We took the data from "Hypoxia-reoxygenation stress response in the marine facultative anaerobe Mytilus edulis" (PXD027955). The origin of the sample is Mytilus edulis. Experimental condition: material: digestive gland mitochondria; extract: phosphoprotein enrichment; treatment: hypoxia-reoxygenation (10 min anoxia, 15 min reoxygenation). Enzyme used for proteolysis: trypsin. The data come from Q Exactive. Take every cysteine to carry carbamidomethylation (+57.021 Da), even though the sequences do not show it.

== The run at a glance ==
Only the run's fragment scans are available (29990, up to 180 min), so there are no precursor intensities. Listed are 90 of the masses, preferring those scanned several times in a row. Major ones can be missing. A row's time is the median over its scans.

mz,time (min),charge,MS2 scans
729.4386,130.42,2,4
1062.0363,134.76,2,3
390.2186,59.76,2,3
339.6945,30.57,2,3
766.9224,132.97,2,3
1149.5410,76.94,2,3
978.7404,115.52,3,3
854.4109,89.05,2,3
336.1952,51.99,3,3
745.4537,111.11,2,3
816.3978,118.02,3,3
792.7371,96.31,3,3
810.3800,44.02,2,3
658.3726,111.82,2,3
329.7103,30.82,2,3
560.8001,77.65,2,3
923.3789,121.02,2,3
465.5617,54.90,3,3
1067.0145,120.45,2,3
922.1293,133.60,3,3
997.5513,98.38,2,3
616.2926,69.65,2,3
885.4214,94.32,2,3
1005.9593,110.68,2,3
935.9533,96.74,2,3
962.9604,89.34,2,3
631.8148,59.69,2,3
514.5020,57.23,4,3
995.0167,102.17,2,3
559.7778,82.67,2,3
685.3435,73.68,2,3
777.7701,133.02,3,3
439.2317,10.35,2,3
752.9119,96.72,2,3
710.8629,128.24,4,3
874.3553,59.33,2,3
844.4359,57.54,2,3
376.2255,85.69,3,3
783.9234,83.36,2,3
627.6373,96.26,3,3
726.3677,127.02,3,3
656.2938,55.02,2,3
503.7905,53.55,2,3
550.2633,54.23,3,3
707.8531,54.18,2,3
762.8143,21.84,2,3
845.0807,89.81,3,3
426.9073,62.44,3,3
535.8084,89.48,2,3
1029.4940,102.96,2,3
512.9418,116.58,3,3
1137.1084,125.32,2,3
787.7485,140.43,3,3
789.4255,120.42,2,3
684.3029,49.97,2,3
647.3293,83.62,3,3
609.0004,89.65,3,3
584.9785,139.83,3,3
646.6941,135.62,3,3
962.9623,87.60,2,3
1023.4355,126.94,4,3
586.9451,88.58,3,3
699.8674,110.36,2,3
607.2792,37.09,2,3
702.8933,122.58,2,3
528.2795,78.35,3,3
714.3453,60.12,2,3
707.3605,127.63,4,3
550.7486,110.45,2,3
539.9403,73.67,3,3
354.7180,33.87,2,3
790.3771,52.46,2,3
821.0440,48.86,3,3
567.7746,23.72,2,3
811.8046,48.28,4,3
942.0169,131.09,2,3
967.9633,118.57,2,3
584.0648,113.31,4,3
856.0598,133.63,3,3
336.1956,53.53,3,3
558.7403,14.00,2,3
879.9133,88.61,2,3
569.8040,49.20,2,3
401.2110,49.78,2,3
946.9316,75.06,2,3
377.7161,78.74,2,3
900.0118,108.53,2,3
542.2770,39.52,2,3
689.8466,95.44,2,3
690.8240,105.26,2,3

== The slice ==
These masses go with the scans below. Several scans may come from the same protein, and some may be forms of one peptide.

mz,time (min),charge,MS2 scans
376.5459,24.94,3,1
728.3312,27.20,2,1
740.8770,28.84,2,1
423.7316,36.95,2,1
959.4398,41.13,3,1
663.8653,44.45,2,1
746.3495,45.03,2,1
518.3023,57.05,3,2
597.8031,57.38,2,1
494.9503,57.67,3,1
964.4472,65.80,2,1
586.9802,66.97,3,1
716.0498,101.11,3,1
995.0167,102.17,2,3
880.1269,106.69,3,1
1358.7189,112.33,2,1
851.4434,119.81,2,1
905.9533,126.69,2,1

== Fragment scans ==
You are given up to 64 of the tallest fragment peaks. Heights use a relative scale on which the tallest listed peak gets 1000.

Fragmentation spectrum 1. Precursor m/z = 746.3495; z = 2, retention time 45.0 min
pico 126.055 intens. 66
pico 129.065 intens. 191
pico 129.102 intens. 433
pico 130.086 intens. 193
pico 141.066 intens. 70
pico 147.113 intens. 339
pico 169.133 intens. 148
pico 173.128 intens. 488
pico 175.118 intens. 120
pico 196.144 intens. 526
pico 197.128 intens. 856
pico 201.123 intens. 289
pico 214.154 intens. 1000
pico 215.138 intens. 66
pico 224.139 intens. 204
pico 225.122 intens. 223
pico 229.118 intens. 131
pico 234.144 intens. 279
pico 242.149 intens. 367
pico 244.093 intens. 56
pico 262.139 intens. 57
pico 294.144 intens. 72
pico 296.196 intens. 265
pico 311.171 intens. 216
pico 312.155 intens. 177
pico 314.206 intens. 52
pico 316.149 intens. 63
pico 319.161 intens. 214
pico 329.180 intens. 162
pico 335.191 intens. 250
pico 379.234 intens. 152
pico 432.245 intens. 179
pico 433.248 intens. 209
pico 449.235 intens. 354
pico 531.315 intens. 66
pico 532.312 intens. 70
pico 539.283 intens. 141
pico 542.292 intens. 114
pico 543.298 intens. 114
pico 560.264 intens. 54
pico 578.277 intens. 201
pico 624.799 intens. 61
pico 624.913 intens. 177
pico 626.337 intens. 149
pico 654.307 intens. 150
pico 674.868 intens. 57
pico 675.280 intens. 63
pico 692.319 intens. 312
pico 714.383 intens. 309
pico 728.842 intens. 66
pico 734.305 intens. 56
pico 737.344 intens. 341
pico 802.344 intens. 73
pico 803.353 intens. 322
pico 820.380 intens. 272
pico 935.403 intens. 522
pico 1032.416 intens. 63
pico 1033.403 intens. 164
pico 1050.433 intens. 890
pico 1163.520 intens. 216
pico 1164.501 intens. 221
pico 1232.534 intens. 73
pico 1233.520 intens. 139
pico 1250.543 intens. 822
Candidate sequences:
1) QLSLDDQNENTSK, confident
Source protein: NOTCH3 (MEDL_51321, A0A8S3U9R7)
Annotation:
129.102 y(1)-H2O
130.086 y(1)-NH3
147.113 y(1)
173.128 int(LS-CO)
201.123 int(LS)
214.154 a(2)
224.139 b(2)-H2O
225.122 b(2)-NH3
229.118 int(LD)
234.144 y(2)
242.149 b(2)
244.093 int(DQ)
296.196 int(LSL-H2O)
311.171 b(3)-H2O
312.155 b(3)-NH3
314.206 int(LSL)
316.149 int(SLD)
329.180 b(3)
335.191 y(3)
449.235 y(4)
539.283 b(5)-H2O
560.264 y(5)-H2O
578.277 y(5)
654.307 b(6)-H2O
692.319 y(6)
737.344 p-H2O++
803.353 y(7)-NH3
820.380 y(7)
935.403 y(8)
1032.416 y(9)-H2O
1033.403 y(9)-NH3
1050.433 y(9)
1163.520 y(10)
1232.534 y(11)-H2O
1233.520 y(11)-NH3
1250.543 y(11)

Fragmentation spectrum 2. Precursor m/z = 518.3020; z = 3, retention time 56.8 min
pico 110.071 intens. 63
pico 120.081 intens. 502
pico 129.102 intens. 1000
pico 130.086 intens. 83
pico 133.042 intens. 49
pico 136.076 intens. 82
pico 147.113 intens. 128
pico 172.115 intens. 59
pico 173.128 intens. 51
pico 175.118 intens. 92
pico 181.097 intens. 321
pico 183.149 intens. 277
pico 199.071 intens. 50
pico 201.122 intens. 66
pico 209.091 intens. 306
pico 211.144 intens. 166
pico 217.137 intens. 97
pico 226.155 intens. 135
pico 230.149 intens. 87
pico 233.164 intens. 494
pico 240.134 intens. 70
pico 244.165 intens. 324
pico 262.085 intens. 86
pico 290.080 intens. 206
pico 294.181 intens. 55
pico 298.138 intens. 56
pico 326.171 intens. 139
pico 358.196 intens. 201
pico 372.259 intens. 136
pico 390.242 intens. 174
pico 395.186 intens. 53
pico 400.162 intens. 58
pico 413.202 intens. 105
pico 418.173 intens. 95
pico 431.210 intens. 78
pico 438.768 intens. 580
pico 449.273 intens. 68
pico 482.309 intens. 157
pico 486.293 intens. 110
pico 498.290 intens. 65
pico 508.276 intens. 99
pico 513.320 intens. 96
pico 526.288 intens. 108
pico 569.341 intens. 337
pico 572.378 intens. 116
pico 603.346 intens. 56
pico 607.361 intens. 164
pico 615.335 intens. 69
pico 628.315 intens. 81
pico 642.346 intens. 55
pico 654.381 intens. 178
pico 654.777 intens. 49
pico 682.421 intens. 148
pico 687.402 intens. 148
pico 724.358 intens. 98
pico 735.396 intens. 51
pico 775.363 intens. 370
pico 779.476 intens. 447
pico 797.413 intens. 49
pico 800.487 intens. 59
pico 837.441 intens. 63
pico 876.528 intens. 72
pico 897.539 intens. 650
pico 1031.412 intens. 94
Candidate sequences:
1) EPISTKPLDSIKPK, confident
Source protein: Dihydrolipoyllysine-residue succinyltransferase component of 2-oxoglutarate dehydrogenase complex, mitochondrial (MEDL_41700, A0A8S3TBG8)
Annotation:
129.102 y(1)-H2O
130.086 y(1)-NH3
147.113 y(1)
209.091 b(2)-H2O
226.155 y(2)-H2O
244.165 y(2)
326.171 int(PLD)
372.259 y(3)
413.202 int(PLDS)
449.273 y(8)++
513.320 y(9)++
526.288 int(PLDSI)
572.378 y(5)
607.361 y(11)++
654.381 int(PLDSIK)
687.402 y(6)
735.396 b(7)-H2O
800.487 y(7)
897.539 y(8)

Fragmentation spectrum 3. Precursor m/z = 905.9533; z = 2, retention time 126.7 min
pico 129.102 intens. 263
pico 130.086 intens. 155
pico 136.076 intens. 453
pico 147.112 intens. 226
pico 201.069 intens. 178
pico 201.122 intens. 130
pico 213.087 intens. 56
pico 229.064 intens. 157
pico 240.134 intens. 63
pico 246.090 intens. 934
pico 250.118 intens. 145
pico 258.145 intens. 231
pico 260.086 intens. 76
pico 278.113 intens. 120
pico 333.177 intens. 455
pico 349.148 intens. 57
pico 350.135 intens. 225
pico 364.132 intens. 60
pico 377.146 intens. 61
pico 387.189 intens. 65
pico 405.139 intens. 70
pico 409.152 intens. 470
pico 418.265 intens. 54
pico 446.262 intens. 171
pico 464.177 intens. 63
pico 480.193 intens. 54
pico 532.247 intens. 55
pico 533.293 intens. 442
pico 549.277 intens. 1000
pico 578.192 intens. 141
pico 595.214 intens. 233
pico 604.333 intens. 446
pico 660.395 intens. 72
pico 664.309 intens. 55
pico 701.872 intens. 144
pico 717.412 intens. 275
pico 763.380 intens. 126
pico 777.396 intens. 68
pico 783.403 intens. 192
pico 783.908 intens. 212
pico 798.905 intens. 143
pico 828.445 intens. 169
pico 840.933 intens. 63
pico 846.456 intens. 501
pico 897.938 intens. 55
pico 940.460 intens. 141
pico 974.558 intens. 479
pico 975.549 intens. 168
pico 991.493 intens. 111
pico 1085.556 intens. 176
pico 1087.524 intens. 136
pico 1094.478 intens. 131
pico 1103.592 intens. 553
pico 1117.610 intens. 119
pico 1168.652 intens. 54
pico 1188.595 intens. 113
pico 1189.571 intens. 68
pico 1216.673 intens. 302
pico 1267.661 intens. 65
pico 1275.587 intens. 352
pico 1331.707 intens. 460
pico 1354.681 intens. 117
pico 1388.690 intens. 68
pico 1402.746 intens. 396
Candidate sequences:
1) MNYADIEKEIASLGEK, probable
Source protein: Dihydrolipoyllysine-residue succinyltransferase component of 2-oxoglutarate dehydrogenase complex, mitochondrial (MEDL_41700, A0A8S3TBG8)
Annotation:
129.102 y(1)-H2O
130.086 y(1)-NH3
136.076 Y immonium
147.112 y(1)
201.122 int(SL)
229.064 b(2)-NH3
246.090 b(2)
250.118 int(NY-CO)
258.145 y(2)-H2O
278.113 int(NY)
333.177 y(3)
349.148 int(NYA)
350.135 int(YAD)
387.189 int(EKE)
409.152 b(3)
446.262 y(4)
464.177 int(NYAD)
480.193 b(4)
533.293 y(5)
578.192 b(5)-NH3
595.214 b(5)
604.333 y(6)
701.872 y(13)++
717.412 y(7)
783.403 y(14)++
783.908 y(14)++ M+1
828.445 y(8)-H2O
846.456 y(8)
974.558 y(9)
1094.478 b(9)
1103.592 y(10)
1189.571 b(10)-H2O
1216.673 y(11)
1331.707 y(12)
1402.746 y(13)

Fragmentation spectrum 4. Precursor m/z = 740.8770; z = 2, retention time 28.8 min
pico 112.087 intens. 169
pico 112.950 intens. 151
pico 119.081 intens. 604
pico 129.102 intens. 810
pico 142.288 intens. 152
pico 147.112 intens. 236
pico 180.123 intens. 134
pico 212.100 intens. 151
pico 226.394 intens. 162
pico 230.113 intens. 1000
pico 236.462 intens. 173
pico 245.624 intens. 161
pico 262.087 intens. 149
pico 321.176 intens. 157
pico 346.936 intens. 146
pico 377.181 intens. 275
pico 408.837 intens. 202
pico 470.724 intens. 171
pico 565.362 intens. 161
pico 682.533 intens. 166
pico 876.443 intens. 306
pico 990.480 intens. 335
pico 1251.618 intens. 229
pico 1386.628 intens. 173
Candidate sequences:
1) TQFINPNKTDSSK selected as M+1, confident
Source protein: AP-3 complex subunit beta (MEDL_63553, A0A8S3V666)
Annotation:
129.102 y(1)-H2O
147.112 y(1)
212.100 b(2)-H2O
230.113 b(2)
321.176 y(3)
377.181 b(3)
876.443 y(8)
990.480 y(9)

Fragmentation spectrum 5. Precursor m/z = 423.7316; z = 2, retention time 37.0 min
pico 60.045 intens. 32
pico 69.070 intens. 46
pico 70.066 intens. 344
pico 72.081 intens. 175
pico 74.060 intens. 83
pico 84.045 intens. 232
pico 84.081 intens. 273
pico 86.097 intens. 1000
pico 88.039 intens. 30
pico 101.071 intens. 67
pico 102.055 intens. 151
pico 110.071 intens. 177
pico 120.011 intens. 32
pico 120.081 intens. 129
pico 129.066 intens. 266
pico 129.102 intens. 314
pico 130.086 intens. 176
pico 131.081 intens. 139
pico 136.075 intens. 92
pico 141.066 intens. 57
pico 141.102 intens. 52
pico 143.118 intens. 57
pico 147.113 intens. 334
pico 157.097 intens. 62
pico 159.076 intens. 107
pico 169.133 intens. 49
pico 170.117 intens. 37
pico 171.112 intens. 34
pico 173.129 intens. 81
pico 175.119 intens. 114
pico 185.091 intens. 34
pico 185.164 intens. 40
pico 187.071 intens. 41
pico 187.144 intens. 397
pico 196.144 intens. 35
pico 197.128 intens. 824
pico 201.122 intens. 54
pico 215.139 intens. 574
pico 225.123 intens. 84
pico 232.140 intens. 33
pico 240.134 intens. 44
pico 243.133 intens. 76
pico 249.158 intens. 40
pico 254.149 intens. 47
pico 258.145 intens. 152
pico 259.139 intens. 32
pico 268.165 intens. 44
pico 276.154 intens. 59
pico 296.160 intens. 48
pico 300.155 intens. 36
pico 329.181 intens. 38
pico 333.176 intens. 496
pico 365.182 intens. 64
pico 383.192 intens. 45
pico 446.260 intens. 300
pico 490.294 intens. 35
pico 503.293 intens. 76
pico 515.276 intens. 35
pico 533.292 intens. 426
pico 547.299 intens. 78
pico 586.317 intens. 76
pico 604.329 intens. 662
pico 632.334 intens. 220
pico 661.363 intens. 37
Compared with scan 3, this peptide measures about 964.44 Da lighter. Shared peaks include scan 3's y(1), y(3), y(4), y(5) and y(6).
Candidate sequences:
1) EIASLGEK, confident
Source protein: Dihydrolipoyllysine-residue succinyltransferase component of 2-oxoglutarate dehydrogenase complex, mitochondrial (MEDL_41700, A0A8S3TBG8)
Annotation:
60.045 S immonium
84.045 E-H2O immonium
84.081 K-NH3 immonium
86.097 L/I immonium
102.055 a(1)
129.102 y(1)-H2O
130.086 y(1)-NH3
131.081 int(AS-CO)
141.066 int(AS-H2O)
143.118 int(LG-CO)
147.113 y(1)
159.076 int(AS)
171.112 int(LG)
173.129 int(SL-CO)
187.071 int(GE)
201.122 int(SL)
215.139 a(2)
225.123 b(2)-H2O
243.133 b(2)
258.145 y(2)-H2O
276.154 y(2)
296.160 b(3)-H2O
300.155 int(LGE)
329.181 int(ASLG)
333.176 y(3)
383.192 b(4)-H2O
446.260 y(4)
515.276 y(5)-H2O
533.292 y(5)
586.317 y(6)-H2O
604.329 y(6)

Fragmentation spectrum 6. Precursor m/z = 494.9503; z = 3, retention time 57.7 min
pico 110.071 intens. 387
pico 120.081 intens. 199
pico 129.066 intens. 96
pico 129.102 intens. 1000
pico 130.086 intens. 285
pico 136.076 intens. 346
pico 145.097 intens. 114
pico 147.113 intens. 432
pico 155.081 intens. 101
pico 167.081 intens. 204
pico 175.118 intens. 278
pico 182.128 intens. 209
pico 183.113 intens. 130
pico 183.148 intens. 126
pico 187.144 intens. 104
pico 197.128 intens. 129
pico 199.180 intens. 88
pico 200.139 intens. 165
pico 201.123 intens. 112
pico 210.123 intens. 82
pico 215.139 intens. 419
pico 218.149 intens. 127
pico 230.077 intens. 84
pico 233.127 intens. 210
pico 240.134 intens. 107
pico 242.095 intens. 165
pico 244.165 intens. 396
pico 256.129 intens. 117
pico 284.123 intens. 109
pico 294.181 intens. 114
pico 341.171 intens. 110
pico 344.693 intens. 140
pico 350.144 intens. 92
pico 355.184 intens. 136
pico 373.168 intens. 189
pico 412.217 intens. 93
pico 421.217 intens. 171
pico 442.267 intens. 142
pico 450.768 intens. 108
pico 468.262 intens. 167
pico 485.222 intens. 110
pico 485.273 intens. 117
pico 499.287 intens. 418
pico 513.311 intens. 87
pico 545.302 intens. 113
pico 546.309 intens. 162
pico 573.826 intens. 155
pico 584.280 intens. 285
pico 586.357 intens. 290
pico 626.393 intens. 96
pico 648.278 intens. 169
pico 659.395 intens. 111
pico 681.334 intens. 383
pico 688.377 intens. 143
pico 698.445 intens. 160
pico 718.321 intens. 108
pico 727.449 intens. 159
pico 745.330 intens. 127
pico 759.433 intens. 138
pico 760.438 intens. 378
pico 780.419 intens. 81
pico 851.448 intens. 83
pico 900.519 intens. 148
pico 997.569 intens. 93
Candidate sequences:
1) QMILPGEKPSALAK, probable
Source protein: AP-3 complex subunit beta (MEDL_63553, A0A8S3V666)
Annotation:
129.102 y(1)-H2O
130.086 y(1)-NH3
147.113 y(1)
200.139 y(2)-H2O
201.123 y(2)-NH3
218.149 y(2)
242.095 b(2)-H2O
256.129 int(PSA)
284.123 int(PGE)
355.184 b(3)-H2O
412.217 int(PGEK)
450.768 y(9)++
468.262 b(4)-H2O
499.287 y(10)++
586.357 y(6)
900.519 y(9)
997.569 y(10)

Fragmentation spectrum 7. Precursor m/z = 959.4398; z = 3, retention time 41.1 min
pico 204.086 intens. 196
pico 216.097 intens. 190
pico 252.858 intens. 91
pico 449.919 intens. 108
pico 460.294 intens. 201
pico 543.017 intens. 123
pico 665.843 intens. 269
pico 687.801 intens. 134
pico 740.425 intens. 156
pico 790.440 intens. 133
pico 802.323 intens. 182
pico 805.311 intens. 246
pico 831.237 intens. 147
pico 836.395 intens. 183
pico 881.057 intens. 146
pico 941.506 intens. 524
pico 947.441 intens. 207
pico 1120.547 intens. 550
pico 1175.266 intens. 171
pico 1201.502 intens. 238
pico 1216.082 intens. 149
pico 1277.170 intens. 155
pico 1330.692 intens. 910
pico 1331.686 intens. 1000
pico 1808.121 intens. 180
Candidate sequences:
1) TNEDSPEKDGQQSEPIGVQETSKEDK selected as M+1, possible
Source protein: a variant or close relative of NOTCH3 (MEDL_51321, A0A8S3U9R7), if the peptide is right
Annotation:
216.097 b(2)
665.843 y(12)++
836.395 y(7)
947.441 y(8)-NH3
1120.547 y(10)
1201.502 b(11)
1330.692 y(12)
1331.686 y(12) M+1

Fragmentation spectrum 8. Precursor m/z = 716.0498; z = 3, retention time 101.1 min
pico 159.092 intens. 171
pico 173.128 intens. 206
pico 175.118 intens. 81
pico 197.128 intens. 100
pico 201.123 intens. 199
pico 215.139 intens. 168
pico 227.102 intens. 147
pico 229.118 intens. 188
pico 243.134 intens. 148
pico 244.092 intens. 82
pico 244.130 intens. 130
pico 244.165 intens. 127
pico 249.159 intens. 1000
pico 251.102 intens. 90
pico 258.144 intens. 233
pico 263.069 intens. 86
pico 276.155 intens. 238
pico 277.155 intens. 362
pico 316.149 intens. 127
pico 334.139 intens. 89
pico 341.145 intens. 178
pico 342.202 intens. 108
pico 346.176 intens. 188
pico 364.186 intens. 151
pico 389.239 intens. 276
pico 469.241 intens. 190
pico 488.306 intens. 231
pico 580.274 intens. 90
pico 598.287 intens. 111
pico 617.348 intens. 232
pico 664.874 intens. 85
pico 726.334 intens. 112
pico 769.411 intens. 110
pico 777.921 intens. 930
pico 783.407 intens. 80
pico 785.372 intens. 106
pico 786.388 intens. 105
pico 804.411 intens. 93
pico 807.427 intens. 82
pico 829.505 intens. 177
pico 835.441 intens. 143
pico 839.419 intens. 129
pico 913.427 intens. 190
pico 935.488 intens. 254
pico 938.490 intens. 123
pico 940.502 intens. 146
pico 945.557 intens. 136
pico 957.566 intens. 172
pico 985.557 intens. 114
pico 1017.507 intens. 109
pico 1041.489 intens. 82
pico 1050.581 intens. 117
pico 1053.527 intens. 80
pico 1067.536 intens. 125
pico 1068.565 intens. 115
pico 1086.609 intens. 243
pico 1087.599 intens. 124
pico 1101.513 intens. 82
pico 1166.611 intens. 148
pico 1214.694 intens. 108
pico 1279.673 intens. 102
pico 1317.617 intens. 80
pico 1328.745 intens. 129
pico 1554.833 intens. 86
Candidate sequences:
1) LYSLDPENKEQLVEVIEK, confident
Source protein: AP-3 complex subunit beta (MEDL_63553, A0A8S3V666)
Annotation:
173.128 int(SL-CO)
201.123 int(SL)
215.139 int(IE-CO)
227.102 int(PE)
229.118 int(LD)
243.134 int(IE)
244.092 int(EN)
249.159 a(2)
251.102 int(YS)
258.144 y(2)-H2O
276.155 y(2)
277.155 b(2)
316.149 int(SLD)
341.145 int(PEN)
342.202 int(LVE)
346.176 b(3)-H2O
364.186 b(3)
389.239 y(3)
469.241 int(PENK)
488.306 y(4)
598.287 int(PENKE)
617.348 y(5)
664.874 y(11)++
769.411 y(13)-NH3++
777.921 y(13)++
829.505 y(7)
835.441 y(14)++
935.488 y(16)++
957.566 y(8)
1086.609 y(9)
1214.694 y(10)
1317.617 b(11)
1328.745 y(11)
1554.833 y(13)

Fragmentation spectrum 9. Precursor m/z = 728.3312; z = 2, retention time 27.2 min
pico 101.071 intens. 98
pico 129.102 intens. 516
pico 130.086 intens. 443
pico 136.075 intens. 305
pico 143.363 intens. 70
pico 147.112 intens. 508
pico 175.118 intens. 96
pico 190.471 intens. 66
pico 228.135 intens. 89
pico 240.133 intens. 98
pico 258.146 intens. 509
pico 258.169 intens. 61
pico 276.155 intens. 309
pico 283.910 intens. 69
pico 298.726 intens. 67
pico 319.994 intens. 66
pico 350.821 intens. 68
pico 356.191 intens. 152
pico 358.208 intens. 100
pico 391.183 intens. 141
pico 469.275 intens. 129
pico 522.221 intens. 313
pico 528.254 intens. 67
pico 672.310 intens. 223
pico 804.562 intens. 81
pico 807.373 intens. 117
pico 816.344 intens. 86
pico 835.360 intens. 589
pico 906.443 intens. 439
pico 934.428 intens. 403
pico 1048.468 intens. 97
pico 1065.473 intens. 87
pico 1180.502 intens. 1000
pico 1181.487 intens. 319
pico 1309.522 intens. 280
Candidate sequences:
1) RNQEGSYVMDEK, confident
Source protein: NOTCH3 (MEDL_51321, A0A8S3U9R7)
Annotation:
101.071 Q immonium
129.102 y(1)-H2O
130.086 y(1)-NH3
136.075 Y immonium
147.112 y(1)
258.146 y(2)-H2O
276.155 y(2)
391.183 y(3)
522.221 y(4)
528.254 b(4)
672.310 b(6)
807.373 a(7)
835.360 b(7)
906.443 a(8)
934.428 b(8)
1048.468 b(9)-NH3
1065.473 b(9)
1180.502 b(10)
1309.522 b(11)

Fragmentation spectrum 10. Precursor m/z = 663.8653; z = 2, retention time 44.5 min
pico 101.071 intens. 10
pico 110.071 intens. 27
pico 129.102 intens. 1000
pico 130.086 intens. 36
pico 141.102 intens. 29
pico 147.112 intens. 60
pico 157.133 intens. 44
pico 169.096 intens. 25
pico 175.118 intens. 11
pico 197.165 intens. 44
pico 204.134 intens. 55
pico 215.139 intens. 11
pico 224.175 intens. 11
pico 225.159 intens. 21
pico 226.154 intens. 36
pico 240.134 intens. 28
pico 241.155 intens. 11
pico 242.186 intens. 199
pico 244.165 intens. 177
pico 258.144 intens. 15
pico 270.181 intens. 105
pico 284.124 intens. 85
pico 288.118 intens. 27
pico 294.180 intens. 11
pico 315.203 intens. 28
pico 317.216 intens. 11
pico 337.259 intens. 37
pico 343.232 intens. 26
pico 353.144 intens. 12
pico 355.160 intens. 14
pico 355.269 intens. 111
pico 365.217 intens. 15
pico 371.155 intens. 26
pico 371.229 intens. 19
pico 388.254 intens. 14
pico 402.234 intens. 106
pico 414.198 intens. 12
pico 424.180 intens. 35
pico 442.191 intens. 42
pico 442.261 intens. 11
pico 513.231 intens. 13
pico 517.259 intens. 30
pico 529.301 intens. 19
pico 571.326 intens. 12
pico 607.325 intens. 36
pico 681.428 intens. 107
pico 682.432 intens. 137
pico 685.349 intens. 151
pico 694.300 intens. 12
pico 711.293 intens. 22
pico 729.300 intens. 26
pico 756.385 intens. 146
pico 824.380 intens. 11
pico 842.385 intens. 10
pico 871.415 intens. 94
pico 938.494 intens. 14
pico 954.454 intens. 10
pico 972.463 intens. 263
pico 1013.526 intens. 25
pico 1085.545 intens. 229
Candidate sequences:
1) LKITDAPADSAPK, confident
Source protein: Dihydrolipoyllysine-residue succinyltransferase component of 2-oxoglutarate dehydrogenase complex, mitochondrial (MEDL_41700, A0A8S3TBG8)
Annotation:
129.102 y(1)-H2O
130.086 y(1)-NH3
141.102 int(AP-CO)
147.112 y(1)
169.096 int(AP)
215.139 int(IT)
224.175 b(2)-H2O
225.159 b(2)-NH3
226.154 y(2)-H2O
240.134 int(APA)
242.186 b(2)
244.165 y(2)
284.124 int(DAP)
288.118 int(TDA)
315.203 y(3)
337.259 b(3)-H2O
343.232 int(KIT)
355.160 int(DAPA)
355.269 b(3)
371.155 int(PADS)
402.234 y(4)
442.191 int(PADSA)
517.259 y(5)
607.325 y(12)++
685.349 y(7)
756.385 y(8)
871.415 y(9)
954.454 y(10)-H2O
972.463 y(10)
1085.545 y(11)

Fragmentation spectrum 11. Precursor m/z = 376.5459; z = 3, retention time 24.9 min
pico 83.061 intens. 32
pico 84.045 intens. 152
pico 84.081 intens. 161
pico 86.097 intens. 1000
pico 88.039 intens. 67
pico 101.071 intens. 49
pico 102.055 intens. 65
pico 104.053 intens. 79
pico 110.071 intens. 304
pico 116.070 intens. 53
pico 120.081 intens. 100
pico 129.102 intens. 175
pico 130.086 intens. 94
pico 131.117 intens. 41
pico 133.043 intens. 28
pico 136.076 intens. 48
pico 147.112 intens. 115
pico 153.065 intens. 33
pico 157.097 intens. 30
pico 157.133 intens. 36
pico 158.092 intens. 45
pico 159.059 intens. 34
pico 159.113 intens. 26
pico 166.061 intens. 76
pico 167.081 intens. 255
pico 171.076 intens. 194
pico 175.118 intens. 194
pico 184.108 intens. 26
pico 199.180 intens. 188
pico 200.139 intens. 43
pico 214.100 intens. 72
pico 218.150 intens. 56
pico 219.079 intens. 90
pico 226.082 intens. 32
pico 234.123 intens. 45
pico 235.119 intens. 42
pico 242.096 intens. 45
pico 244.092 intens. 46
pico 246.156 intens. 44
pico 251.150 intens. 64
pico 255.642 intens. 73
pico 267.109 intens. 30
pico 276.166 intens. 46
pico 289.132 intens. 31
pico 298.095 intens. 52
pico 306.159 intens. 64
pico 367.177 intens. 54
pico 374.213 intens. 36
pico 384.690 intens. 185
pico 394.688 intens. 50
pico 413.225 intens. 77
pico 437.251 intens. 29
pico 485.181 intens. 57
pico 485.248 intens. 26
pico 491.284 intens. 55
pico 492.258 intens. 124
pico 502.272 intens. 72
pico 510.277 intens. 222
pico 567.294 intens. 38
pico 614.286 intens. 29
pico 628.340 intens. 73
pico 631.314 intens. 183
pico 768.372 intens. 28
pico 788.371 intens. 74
Candidate sequences:
1) IIICHSSVAK, confident
Source protein: Ufm1-specific protease 2 (MEDL_55837, A0A8S3UD21)
Annotation:
84.081 K-NH3 immonium
86.097 L/I immonium
110.071 H immonium
129.102 y(1)-H2O
130.086 y(1)-NH3
133.043 C(cam) immonium
147.112 y(1)
159.113 y(3)++
199.180 a(2)
200.139 y(2)-H2O
218.150 y(2)
306.159 y(6)-NH3++
394.688 y(7)++
491.284 y(5)
628.340 y(6)
788.371 y(7)

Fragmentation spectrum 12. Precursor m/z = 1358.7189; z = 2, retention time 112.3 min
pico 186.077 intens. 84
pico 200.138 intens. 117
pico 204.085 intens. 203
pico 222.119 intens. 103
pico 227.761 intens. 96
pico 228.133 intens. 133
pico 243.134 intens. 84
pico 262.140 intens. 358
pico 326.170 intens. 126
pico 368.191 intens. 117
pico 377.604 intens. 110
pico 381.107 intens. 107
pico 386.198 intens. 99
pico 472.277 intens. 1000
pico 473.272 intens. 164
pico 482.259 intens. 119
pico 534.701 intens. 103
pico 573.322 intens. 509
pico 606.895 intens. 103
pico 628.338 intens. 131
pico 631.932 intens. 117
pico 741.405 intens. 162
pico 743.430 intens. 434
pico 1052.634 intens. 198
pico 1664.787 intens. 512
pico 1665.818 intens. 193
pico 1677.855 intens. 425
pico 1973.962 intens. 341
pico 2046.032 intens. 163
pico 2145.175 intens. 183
Candidate sequences:
1) NISALELQAVHTEEEPLVAVTPIDK, probable
Source protein: a variant or close relative of NOTCH3 (MEDL_51321, A0A8S3U9R7)
Annotation:
200.138 a(2)
228.133 b(2)
243.134 int(LE)
262.140 y(2)
326.170 int(PID)
368.191 b(4)-H2O
386.198 b(4)
472.277 y(4)
482.259 b(5)-NH3
573.322 y(5)
628.338 b(6)
741.405 b(7)
743.430 y(7)
1052.634 y(10)
1664.787 b(15)
1677.855 y(15)

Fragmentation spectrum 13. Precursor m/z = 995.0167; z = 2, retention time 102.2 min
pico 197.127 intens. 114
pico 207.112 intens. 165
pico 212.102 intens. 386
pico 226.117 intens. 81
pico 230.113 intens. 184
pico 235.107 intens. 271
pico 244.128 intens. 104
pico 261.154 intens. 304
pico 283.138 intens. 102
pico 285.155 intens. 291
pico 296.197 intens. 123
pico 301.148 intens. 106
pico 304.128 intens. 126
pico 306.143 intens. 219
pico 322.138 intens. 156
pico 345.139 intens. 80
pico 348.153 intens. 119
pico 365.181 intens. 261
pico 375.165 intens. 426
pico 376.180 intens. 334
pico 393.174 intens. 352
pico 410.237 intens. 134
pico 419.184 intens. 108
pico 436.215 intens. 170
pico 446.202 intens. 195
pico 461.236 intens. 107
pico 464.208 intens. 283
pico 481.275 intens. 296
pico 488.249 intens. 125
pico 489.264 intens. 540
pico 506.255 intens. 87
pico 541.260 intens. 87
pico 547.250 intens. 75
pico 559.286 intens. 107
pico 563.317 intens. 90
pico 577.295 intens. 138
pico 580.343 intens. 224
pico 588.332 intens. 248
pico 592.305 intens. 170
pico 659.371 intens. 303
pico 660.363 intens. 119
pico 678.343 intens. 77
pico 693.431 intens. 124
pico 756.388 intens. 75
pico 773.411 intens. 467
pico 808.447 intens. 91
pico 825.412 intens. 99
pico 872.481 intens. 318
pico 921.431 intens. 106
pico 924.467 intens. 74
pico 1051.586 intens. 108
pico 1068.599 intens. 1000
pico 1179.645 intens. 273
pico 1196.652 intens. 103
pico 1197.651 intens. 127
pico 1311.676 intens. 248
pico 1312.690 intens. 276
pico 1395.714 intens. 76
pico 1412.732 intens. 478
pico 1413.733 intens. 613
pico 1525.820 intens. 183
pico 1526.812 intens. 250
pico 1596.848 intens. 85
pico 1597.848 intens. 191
Candidate sequences:
1) ASAYALTDQPVVNAVIDNK, confident
Source protein: Dihydrolipoyllysine-residue succinyltransferase component of 2-oxoglutarate dehydrogenase complex, mitochondrial (MEDL_41700, A0A8S3TBG8)
Annotation:
197.127 int(PV)
207.112 int(AY-CO)
212.102 b(3)-H2O
226.117 int(QP)
230.113 b(3)
235.107 int(AY)
244.128 y(2)-NH3
261.154 y(2)
285.155 int(VNA)
296.197 int(PVV)
304.128 int(SAY-H2O)
306.143 int(AYA)
322.138 int(SAY)
345.139 int(TDQ)
365.181 a(4)
375.165 b(4)-H2O
376.180 y(3)
393.174 b(4)
410.237 int(PVVN)
436.215 a(5)
446.202 b(5)-H2O
464.208 b(5)
481.275 int(PVVNA)
489.264 y(4)
559.286 b(6)-H2O
577.295 b(6)
580.343 int(PVVNAV)
588.332 y(5)
659.371 y(6)
678.343 b(7)
756.388 y(7)-NH3
773.411 y(7)
872.481 y(8)
921.431 b(9)
1068.599 y(10)
1196.652 y(11)
1197.651 y(11) M+1
1311.676 y(12)
1312.690 y(12) M+1
1395.714 y(13)-NH3
1412.732 y(13)
1413.733 y(13) M+1
1525.820 y(14)
1526.812 y(14) M+1
1596.848 y(15)

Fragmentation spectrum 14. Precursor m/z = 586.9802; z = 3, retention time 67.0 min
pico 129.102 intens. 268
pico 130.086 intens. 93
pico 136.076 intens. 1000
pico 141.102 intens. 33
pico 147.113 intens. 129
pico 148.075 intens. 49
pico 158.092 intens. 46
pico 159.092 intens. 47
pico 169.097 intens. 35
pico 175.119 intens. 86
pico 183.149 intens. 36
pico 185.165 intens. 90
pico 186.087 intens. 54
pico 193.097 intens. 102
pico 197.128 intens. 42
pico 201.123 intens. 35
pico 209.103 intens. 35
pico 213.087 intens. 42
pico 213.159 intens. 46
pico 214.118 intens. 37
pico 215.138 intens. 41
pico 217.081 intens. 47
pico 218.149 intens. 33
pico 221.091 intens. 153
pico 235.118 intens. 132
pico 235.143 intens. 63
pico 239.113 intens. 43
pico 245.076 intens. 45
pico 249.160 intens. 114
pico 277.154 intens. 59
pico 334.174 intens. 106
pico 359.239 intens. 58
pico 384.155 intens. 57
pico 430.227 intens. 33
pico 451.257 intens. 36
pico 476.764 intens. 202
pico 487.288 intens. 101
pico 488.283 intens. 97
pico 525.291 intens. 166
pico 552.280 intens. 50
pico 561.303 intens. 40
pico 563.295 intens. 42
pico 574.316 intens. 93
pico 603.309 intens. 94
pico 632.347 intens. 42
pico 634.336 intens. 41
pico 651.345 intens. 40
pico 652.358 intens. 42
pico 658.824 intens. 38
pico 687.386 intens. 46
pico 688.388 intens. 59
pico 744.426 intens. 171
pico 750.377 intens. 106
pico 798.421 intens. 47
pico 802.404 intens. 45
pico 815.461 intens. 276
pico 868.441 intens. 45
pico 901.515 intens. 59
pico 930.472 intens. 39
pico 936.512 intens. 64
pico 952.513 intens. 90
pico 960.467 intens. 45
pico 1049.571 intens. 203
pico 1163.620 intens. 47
Candidate sequences:
1) YGYLVNPHAGLSPSGVK, confident
Source protein: Ufm1-specific protease 2 (MEDL_55837, A0A8S3UD21)
Annotation:
129.102 y(1)-H2O
130.086 y(1)-NH3
136.076 Y immonium
147.113 y(1)
185.165 int(LV-CO)
193.097 a(2)
201.123 int(LS)
209.103 int(HA)
213.159 int(LV)
214.118 int(VN)
221.091 b(2)
235.118 int(PH)
235.143 y(5)-H2O++
249.160 int(YL-CO)
277.154 int(YL)
334.174 int(GYL)
384.155 b(3)
476.764 y(10)++
487.288 y(5)
525.291 y(11)++
563.295 int(PHAGLS)
574.316 y(6)
688.388 y(14)++
744.426 y(8)
798.421 y(16)++
815.461 y(9)
952.513 y(10)
1049.571 y(11)
1163.620 y(12)

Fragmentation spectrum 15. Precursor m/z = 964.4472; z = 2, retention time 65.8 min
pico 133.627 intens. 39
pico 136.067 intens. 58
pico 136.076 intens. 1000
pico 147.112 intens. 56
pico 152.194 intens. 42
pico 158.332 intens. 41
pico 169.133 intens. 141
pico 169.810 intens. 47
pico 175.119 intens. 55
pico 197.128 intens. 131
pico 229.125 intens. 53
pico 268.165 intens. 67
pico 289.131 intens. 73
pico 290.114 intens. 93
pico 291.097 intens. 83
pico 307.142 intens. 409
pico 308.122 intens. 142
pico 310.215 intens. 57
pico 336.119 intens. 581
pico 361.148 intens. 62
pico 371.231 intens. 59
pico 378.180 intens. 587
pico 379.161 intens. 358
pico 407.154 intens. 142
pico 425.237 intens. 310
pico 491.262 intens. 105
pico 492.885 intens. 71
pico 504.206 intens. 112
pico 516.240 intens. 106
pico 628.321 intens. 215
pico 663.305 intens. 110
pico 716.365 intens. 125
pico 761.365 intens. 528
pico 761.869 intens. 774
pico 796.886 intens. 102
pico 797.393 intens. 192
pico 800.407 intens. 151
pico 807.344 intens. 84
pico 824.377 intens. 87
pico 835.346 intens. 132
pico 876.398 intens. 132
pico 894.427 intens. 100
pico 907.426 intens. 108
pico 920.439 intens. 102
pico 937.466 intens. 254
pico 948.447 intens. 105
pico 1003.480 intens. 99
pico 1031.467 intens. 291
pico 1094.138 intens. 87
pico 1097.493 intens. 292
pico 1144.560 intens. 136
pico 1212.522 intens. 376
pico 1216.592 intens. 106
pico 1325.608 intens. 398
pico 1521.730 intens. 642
Candidate sequences:
1) N[Deamidated]GYAPVLDCHTAHIACK, probable
Source protein: Elongation factor 1-alpha (MEDL_59082, A0A8S3UWW0)
Annotation:
136.076 Y immonium
147.112 y(1)
169.133 int(PV-CO)
197.128 int(PV)
268.165 int(APV)
289.131 y(2)-H2O
290.114 y(2)-NH3
307.142 y(2)
308.122 a(3)
336.119 b(3)
361.148 y(3)-NH3
378.180 y(3)
379.161 a(4)
407.154 b(4)
425.237 int(PVLD)
491.262 y(4)
504.206 b(5)
628.321 y(5)
663.305 y(11)++
716.365 b(7)
761.365 y(13)++
761.869 y(13)++ M+1
796.886 y(14)++
797.393 y(14)++ M+1
800.407 y(7)
920.439 y(8)-NH3
937.466 y(8)
1097.493 y(9)
1212.522 y(10)
1325.608 y(11)
1521.730 y(13)

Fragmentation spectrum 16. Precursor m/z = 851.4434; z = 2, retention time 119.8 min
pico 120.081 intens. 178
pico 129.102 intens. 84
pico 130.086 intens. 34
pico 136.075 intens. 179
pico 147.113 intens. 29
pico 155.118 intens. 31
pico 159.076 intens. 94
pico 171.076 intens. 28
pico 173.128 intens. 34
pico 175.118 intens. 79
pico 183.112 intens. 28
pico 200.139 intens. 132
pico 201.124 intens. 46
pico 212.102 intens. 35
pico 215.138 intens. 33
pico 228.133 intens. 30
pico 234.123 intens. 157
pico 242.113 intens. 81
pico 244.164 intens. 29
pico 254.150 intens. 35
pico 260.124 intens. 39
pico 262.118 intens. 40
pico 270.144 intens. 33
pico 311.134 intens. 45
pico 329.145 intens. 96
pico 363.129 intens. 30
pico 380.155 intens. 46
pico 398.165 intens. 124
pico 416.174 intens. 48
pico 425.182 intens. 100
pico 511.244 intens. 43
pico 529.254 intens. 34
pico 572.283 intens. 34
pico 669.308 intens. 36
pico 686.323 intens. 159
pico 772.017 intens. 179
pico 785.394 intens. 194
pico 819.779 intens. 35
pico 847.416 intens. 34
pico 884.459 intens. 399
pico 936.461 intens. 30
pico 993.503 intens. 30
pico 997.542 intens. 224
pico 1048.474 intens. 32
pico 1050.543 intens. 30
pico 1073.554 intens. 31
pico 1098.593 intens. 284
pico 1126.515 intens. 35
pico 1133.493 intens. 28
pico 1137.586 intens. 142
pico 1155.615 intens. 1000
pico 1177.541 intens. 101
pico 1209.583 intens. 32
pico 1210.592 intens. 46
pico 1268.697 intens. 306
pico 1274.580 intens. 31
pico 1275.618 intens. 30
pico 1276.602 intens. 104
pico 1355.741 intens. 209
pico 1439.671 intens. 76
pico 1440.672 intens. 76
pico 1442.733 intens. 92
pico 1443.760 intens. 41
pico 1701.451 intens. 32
Candidate sequences:
1) TGTSSIGTIVVNYFSR, confident
Source protein: NOTCH3 (MEDL_51321, A0A8S3U9R7)
Annotation:
120.081 F immonium
136.075 Y immonium
159.076 b(2)
173.128 int(SI-CO)
175.118 y(1)
183.112 int(SI-H2O)
201.124 int(SI)
215.138 int(TI)
242.113 b(3)-H2O
260.124 b(3)
329.145 b(4)-H2O
416.174 b(5)-H2O
425.182 int(NYF)
572.283 y(4)
686.323 y(5)
785.394 y(6)
884.459 y(7)
997.542 y(8)
1098.593 y(9)
1155.615 y(10)
1268.697 y(11)
1355.741 y(12)

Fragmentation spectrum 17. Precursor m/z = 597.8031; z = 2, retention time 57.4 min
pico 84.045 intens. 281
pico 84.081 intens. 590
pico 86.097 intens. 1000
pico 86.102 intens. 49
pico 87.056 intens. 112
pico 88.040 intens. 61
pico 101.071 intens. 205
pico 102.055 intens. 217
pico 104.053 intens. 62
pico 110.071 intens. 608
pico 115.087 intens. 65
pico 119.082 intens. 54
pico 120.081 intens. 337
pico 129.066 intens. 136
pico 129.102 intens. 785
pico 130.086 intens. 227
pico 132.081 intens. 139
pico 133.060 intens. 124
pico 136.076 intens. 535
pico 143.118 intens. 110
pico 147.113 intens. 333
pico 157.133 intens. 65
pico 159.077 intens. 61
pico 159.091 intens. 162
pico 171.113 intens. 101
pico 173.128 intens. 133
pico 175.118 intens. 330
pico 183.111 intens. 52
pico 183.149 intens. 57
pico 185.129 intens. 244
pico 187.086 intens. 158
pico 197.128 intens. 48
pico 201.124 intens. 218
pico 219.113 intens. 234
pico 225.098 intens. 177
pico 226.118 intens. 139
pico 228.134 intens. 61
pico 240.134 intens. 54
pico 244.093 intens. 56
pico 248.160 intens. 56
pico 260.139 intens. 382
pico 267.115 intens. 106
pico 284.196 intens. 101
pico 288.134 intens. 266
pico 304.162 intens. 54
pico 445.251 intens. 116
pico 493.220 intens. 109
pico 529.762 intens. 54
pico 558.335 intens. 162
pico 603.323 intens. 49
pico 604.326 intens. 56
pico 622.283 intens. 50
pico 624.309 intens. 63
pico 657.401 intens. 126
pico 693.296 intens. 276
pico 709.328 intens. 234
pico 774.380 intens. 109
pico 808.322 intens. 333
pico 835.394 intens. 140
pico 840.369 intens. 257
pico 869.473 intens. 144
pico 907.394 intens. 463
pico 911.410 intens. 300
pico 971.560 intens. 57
Candidate sequences:
1) LAVAMSTSVCR, confident
Source protein: Ufm1-specific protease 2 (MEDL_55837, A0A8S3UD21)
Annotation:
86.097 L/I immonium
104.053 M immonium
157.133 a(2)
175.118 y(1)
185.129 b(2)
284.196 b(3)
709.328 y(6)
840.369 y(7)
911.410 y(8)

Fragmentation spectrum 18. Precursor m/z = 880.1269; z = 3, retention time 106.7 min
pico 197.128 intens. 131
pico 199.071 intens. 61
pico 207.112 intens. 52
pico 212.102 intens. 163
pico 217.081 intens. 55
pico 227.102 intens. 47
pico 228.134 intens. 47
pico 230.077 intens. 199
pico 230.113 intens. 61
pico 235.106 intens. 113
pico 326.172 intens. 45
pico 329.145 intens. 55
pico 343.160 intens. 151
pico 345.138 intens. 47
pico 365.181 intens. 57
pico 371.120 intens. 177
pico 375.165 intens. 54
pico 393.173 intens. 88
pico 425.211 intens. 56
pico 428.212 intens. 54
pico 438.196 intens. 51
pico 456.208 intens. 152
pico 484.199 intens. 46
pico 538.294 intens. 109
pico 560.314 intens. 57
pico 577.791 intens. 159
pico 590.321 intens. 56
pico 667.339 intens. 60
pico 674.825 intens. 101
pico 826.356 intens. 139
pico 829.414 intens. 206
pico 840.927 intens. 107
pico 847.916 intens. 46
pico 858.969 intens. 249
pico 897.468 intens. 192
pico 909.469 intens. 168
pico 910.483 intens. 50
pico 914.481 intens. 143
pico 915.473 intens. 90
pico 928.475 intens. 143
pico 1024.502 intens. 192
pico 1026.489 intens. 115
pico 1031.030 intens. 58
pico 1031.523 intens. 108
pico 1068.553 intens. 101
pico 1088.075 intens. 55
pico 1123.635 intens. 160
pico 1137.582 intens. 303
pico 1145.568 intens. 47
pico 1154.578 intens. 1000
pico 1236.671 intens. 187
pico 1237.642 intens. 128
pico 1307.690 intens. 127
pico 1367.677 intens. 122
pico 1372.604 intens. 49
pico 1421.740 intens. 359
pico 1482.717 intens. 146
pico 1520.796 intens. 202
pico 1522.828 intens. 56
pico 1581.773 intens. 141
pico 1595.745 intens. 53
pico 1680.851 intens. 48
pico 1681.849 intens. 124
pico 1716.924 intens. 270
Candidate sequences:
1) ASAYALTDQPVVNAVIDNKEISYR selected as M+1, probable
Source protein: Dihydrolipoyllysine-residue succinyltransferase component of 2-oxoglutarate dehydrogenase complex, mitochondrial (MEDL_41700, A0A8S3TBG8)
Annotation:
212.102 b(3)-H2O
230.113 b(3)
343.160 int(IDN)
345.138 int(TDQ)
365.181 a(4)
375.165 b(4)-H2O
393.173 b(4)
425.211 y(3)
538.294 y(4)
667.339 y(5)
858.969 y(15)++
909.469 y(7)
914.481 y(16)-NH3++
1024.502 y(8)
1031.030 y(18)++
1031.523 y(18)++ M+1
1137.582 y(9)
1236.671 y(10)
1307.690 y(11)
1421.740 y(12)
1520.796 y(13)
1716.924 y(15)

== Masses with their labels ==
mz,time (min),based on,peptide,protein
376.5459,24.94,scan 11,IIICHSSVAK,Ufm1-specific protease 2 (A0A8S3UD21)
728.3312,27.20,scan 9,RNQEGSYVMDEK,NOTCH3 (A0A8S3U9R7)
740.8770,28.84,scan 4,TQFINPNKTDSSK selected as M+1,AP-3 complex subunit beta (A0A8S3V666)
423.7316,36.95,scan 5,EIASLGEK,"Dihydrolipoyllysine-residue succinyltransferase component of 2-oxoglutarate dehydrogenase complex, mitochondrial (A0A8S3TBG8)"
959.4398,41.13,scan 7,TNEDSPEKDGQQSEPIGVQETSKEDK selected as M+1 (uncertain),"a variant or close relative of NOTCH3 (A0A8S3U9R7), if the peptide is right"
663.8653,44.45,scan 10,LKITDAPADSAPK,"Dihydrolipoyllysine-residue succinyltransferase component of 2-oxoglutarate dehydrogenase complex, mitochondrial (A0A8S3TBG8)"
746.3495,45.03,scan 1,QLSLDDQNENTSK,NOTCH3 (A0A8S3U9R7)
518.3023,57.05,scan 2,EPISTKPLDSIKPK,"Dihydrolipoyllysine-residue succinyltransferase component of 2-oxoglutarate dehydrogenase complex, mitochondrial (A0A8S3TBG8)"
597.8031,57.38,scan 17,LAVAMSTSVCR,Ufm1-specific protease 2 (A0A8S3UD21)
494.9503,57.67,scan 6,QMILPGEKPSALAK,AP-3 complex subunit beta (A0A8S3V666)
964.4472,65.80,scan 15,N[Deamidated]GYAPVLDCHTAHIACK,Elongation factor 1-alpha (A0A8S3UWW0)
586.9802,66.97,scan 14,YGYLVNPHAGLSPSGVK,Ufm1-specific protease 2 (A0A8S3UD21)
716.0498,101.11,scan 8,LYSLDPENKEQLVEVIEK,AP-3 complex subunit beta (A0A8S3V666)
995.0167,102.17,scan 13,ASAYALTDQPVVNAVIDNK,"Dihydrolipoyllysine-residue succinyltransferase component of 2-oxoglutarate dehydrogenase complex, mitochondrial (A0A8S3TBG8)"
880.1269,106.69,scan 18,ASAYALTDQPVVNAVIDNKEISYR selected as M+1,"Dihydrolipoyllysine-residue succinyltransferase component of 2-oxoglutarate dehydrogenase complex, mitochondrial (A0A8S3TBG8)"
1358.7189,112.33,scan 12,NISALELQAVHTEEEPLVAVTPIDK,a variant or close relative of NOTCH3 (A0A8S3U9R7)
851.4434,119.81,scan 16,TGTSSIGTIVVNYFSR,NOTCH3 (A0A8S3U9R7)
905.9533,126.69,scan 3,MNYADIEKEIASLGEK,"Dihydrolipoyllysine-residue succinyltransferase component of 2-oxoglutarate dehydrogenase complex, mitochondrial (A0A8S3TBG8)"

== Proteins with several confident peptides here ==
- Scans 1, 9, 12 and 16: 4 peptides of NOTCH3 (MEDL_51321, A0A8S3U9R7) or of its close relatives. Scan 7 may belong here too.
- Scans 2, 3, 5, 10, 13 and 18: 6 peptides of Dihydrolipoyllysine-residue succinyltransferase component of 2-oxoglutarate dehydrogenase complex, mitochondrial (MEDL_41700, A0A8S3TBG8). These scans cover residues 156-168, 210-223, 304-327 and 353-368 of its 468 residues.
- Scans 4, 6 and 8: 3 peptides of AP-3 complex subunit beta (MEDL_63553, A0A8S3V666). These scans cover residues 109-126, 186-198 and 512-525 of its 1014 residues.
- Scans 11, 14 and 17: 3 peptides of Ufm1-specific protease 2 (MEDL_55837, A0A8S3UD21). These scans cover residues 4-13, 277-287 and 370-386 of its 581 residues.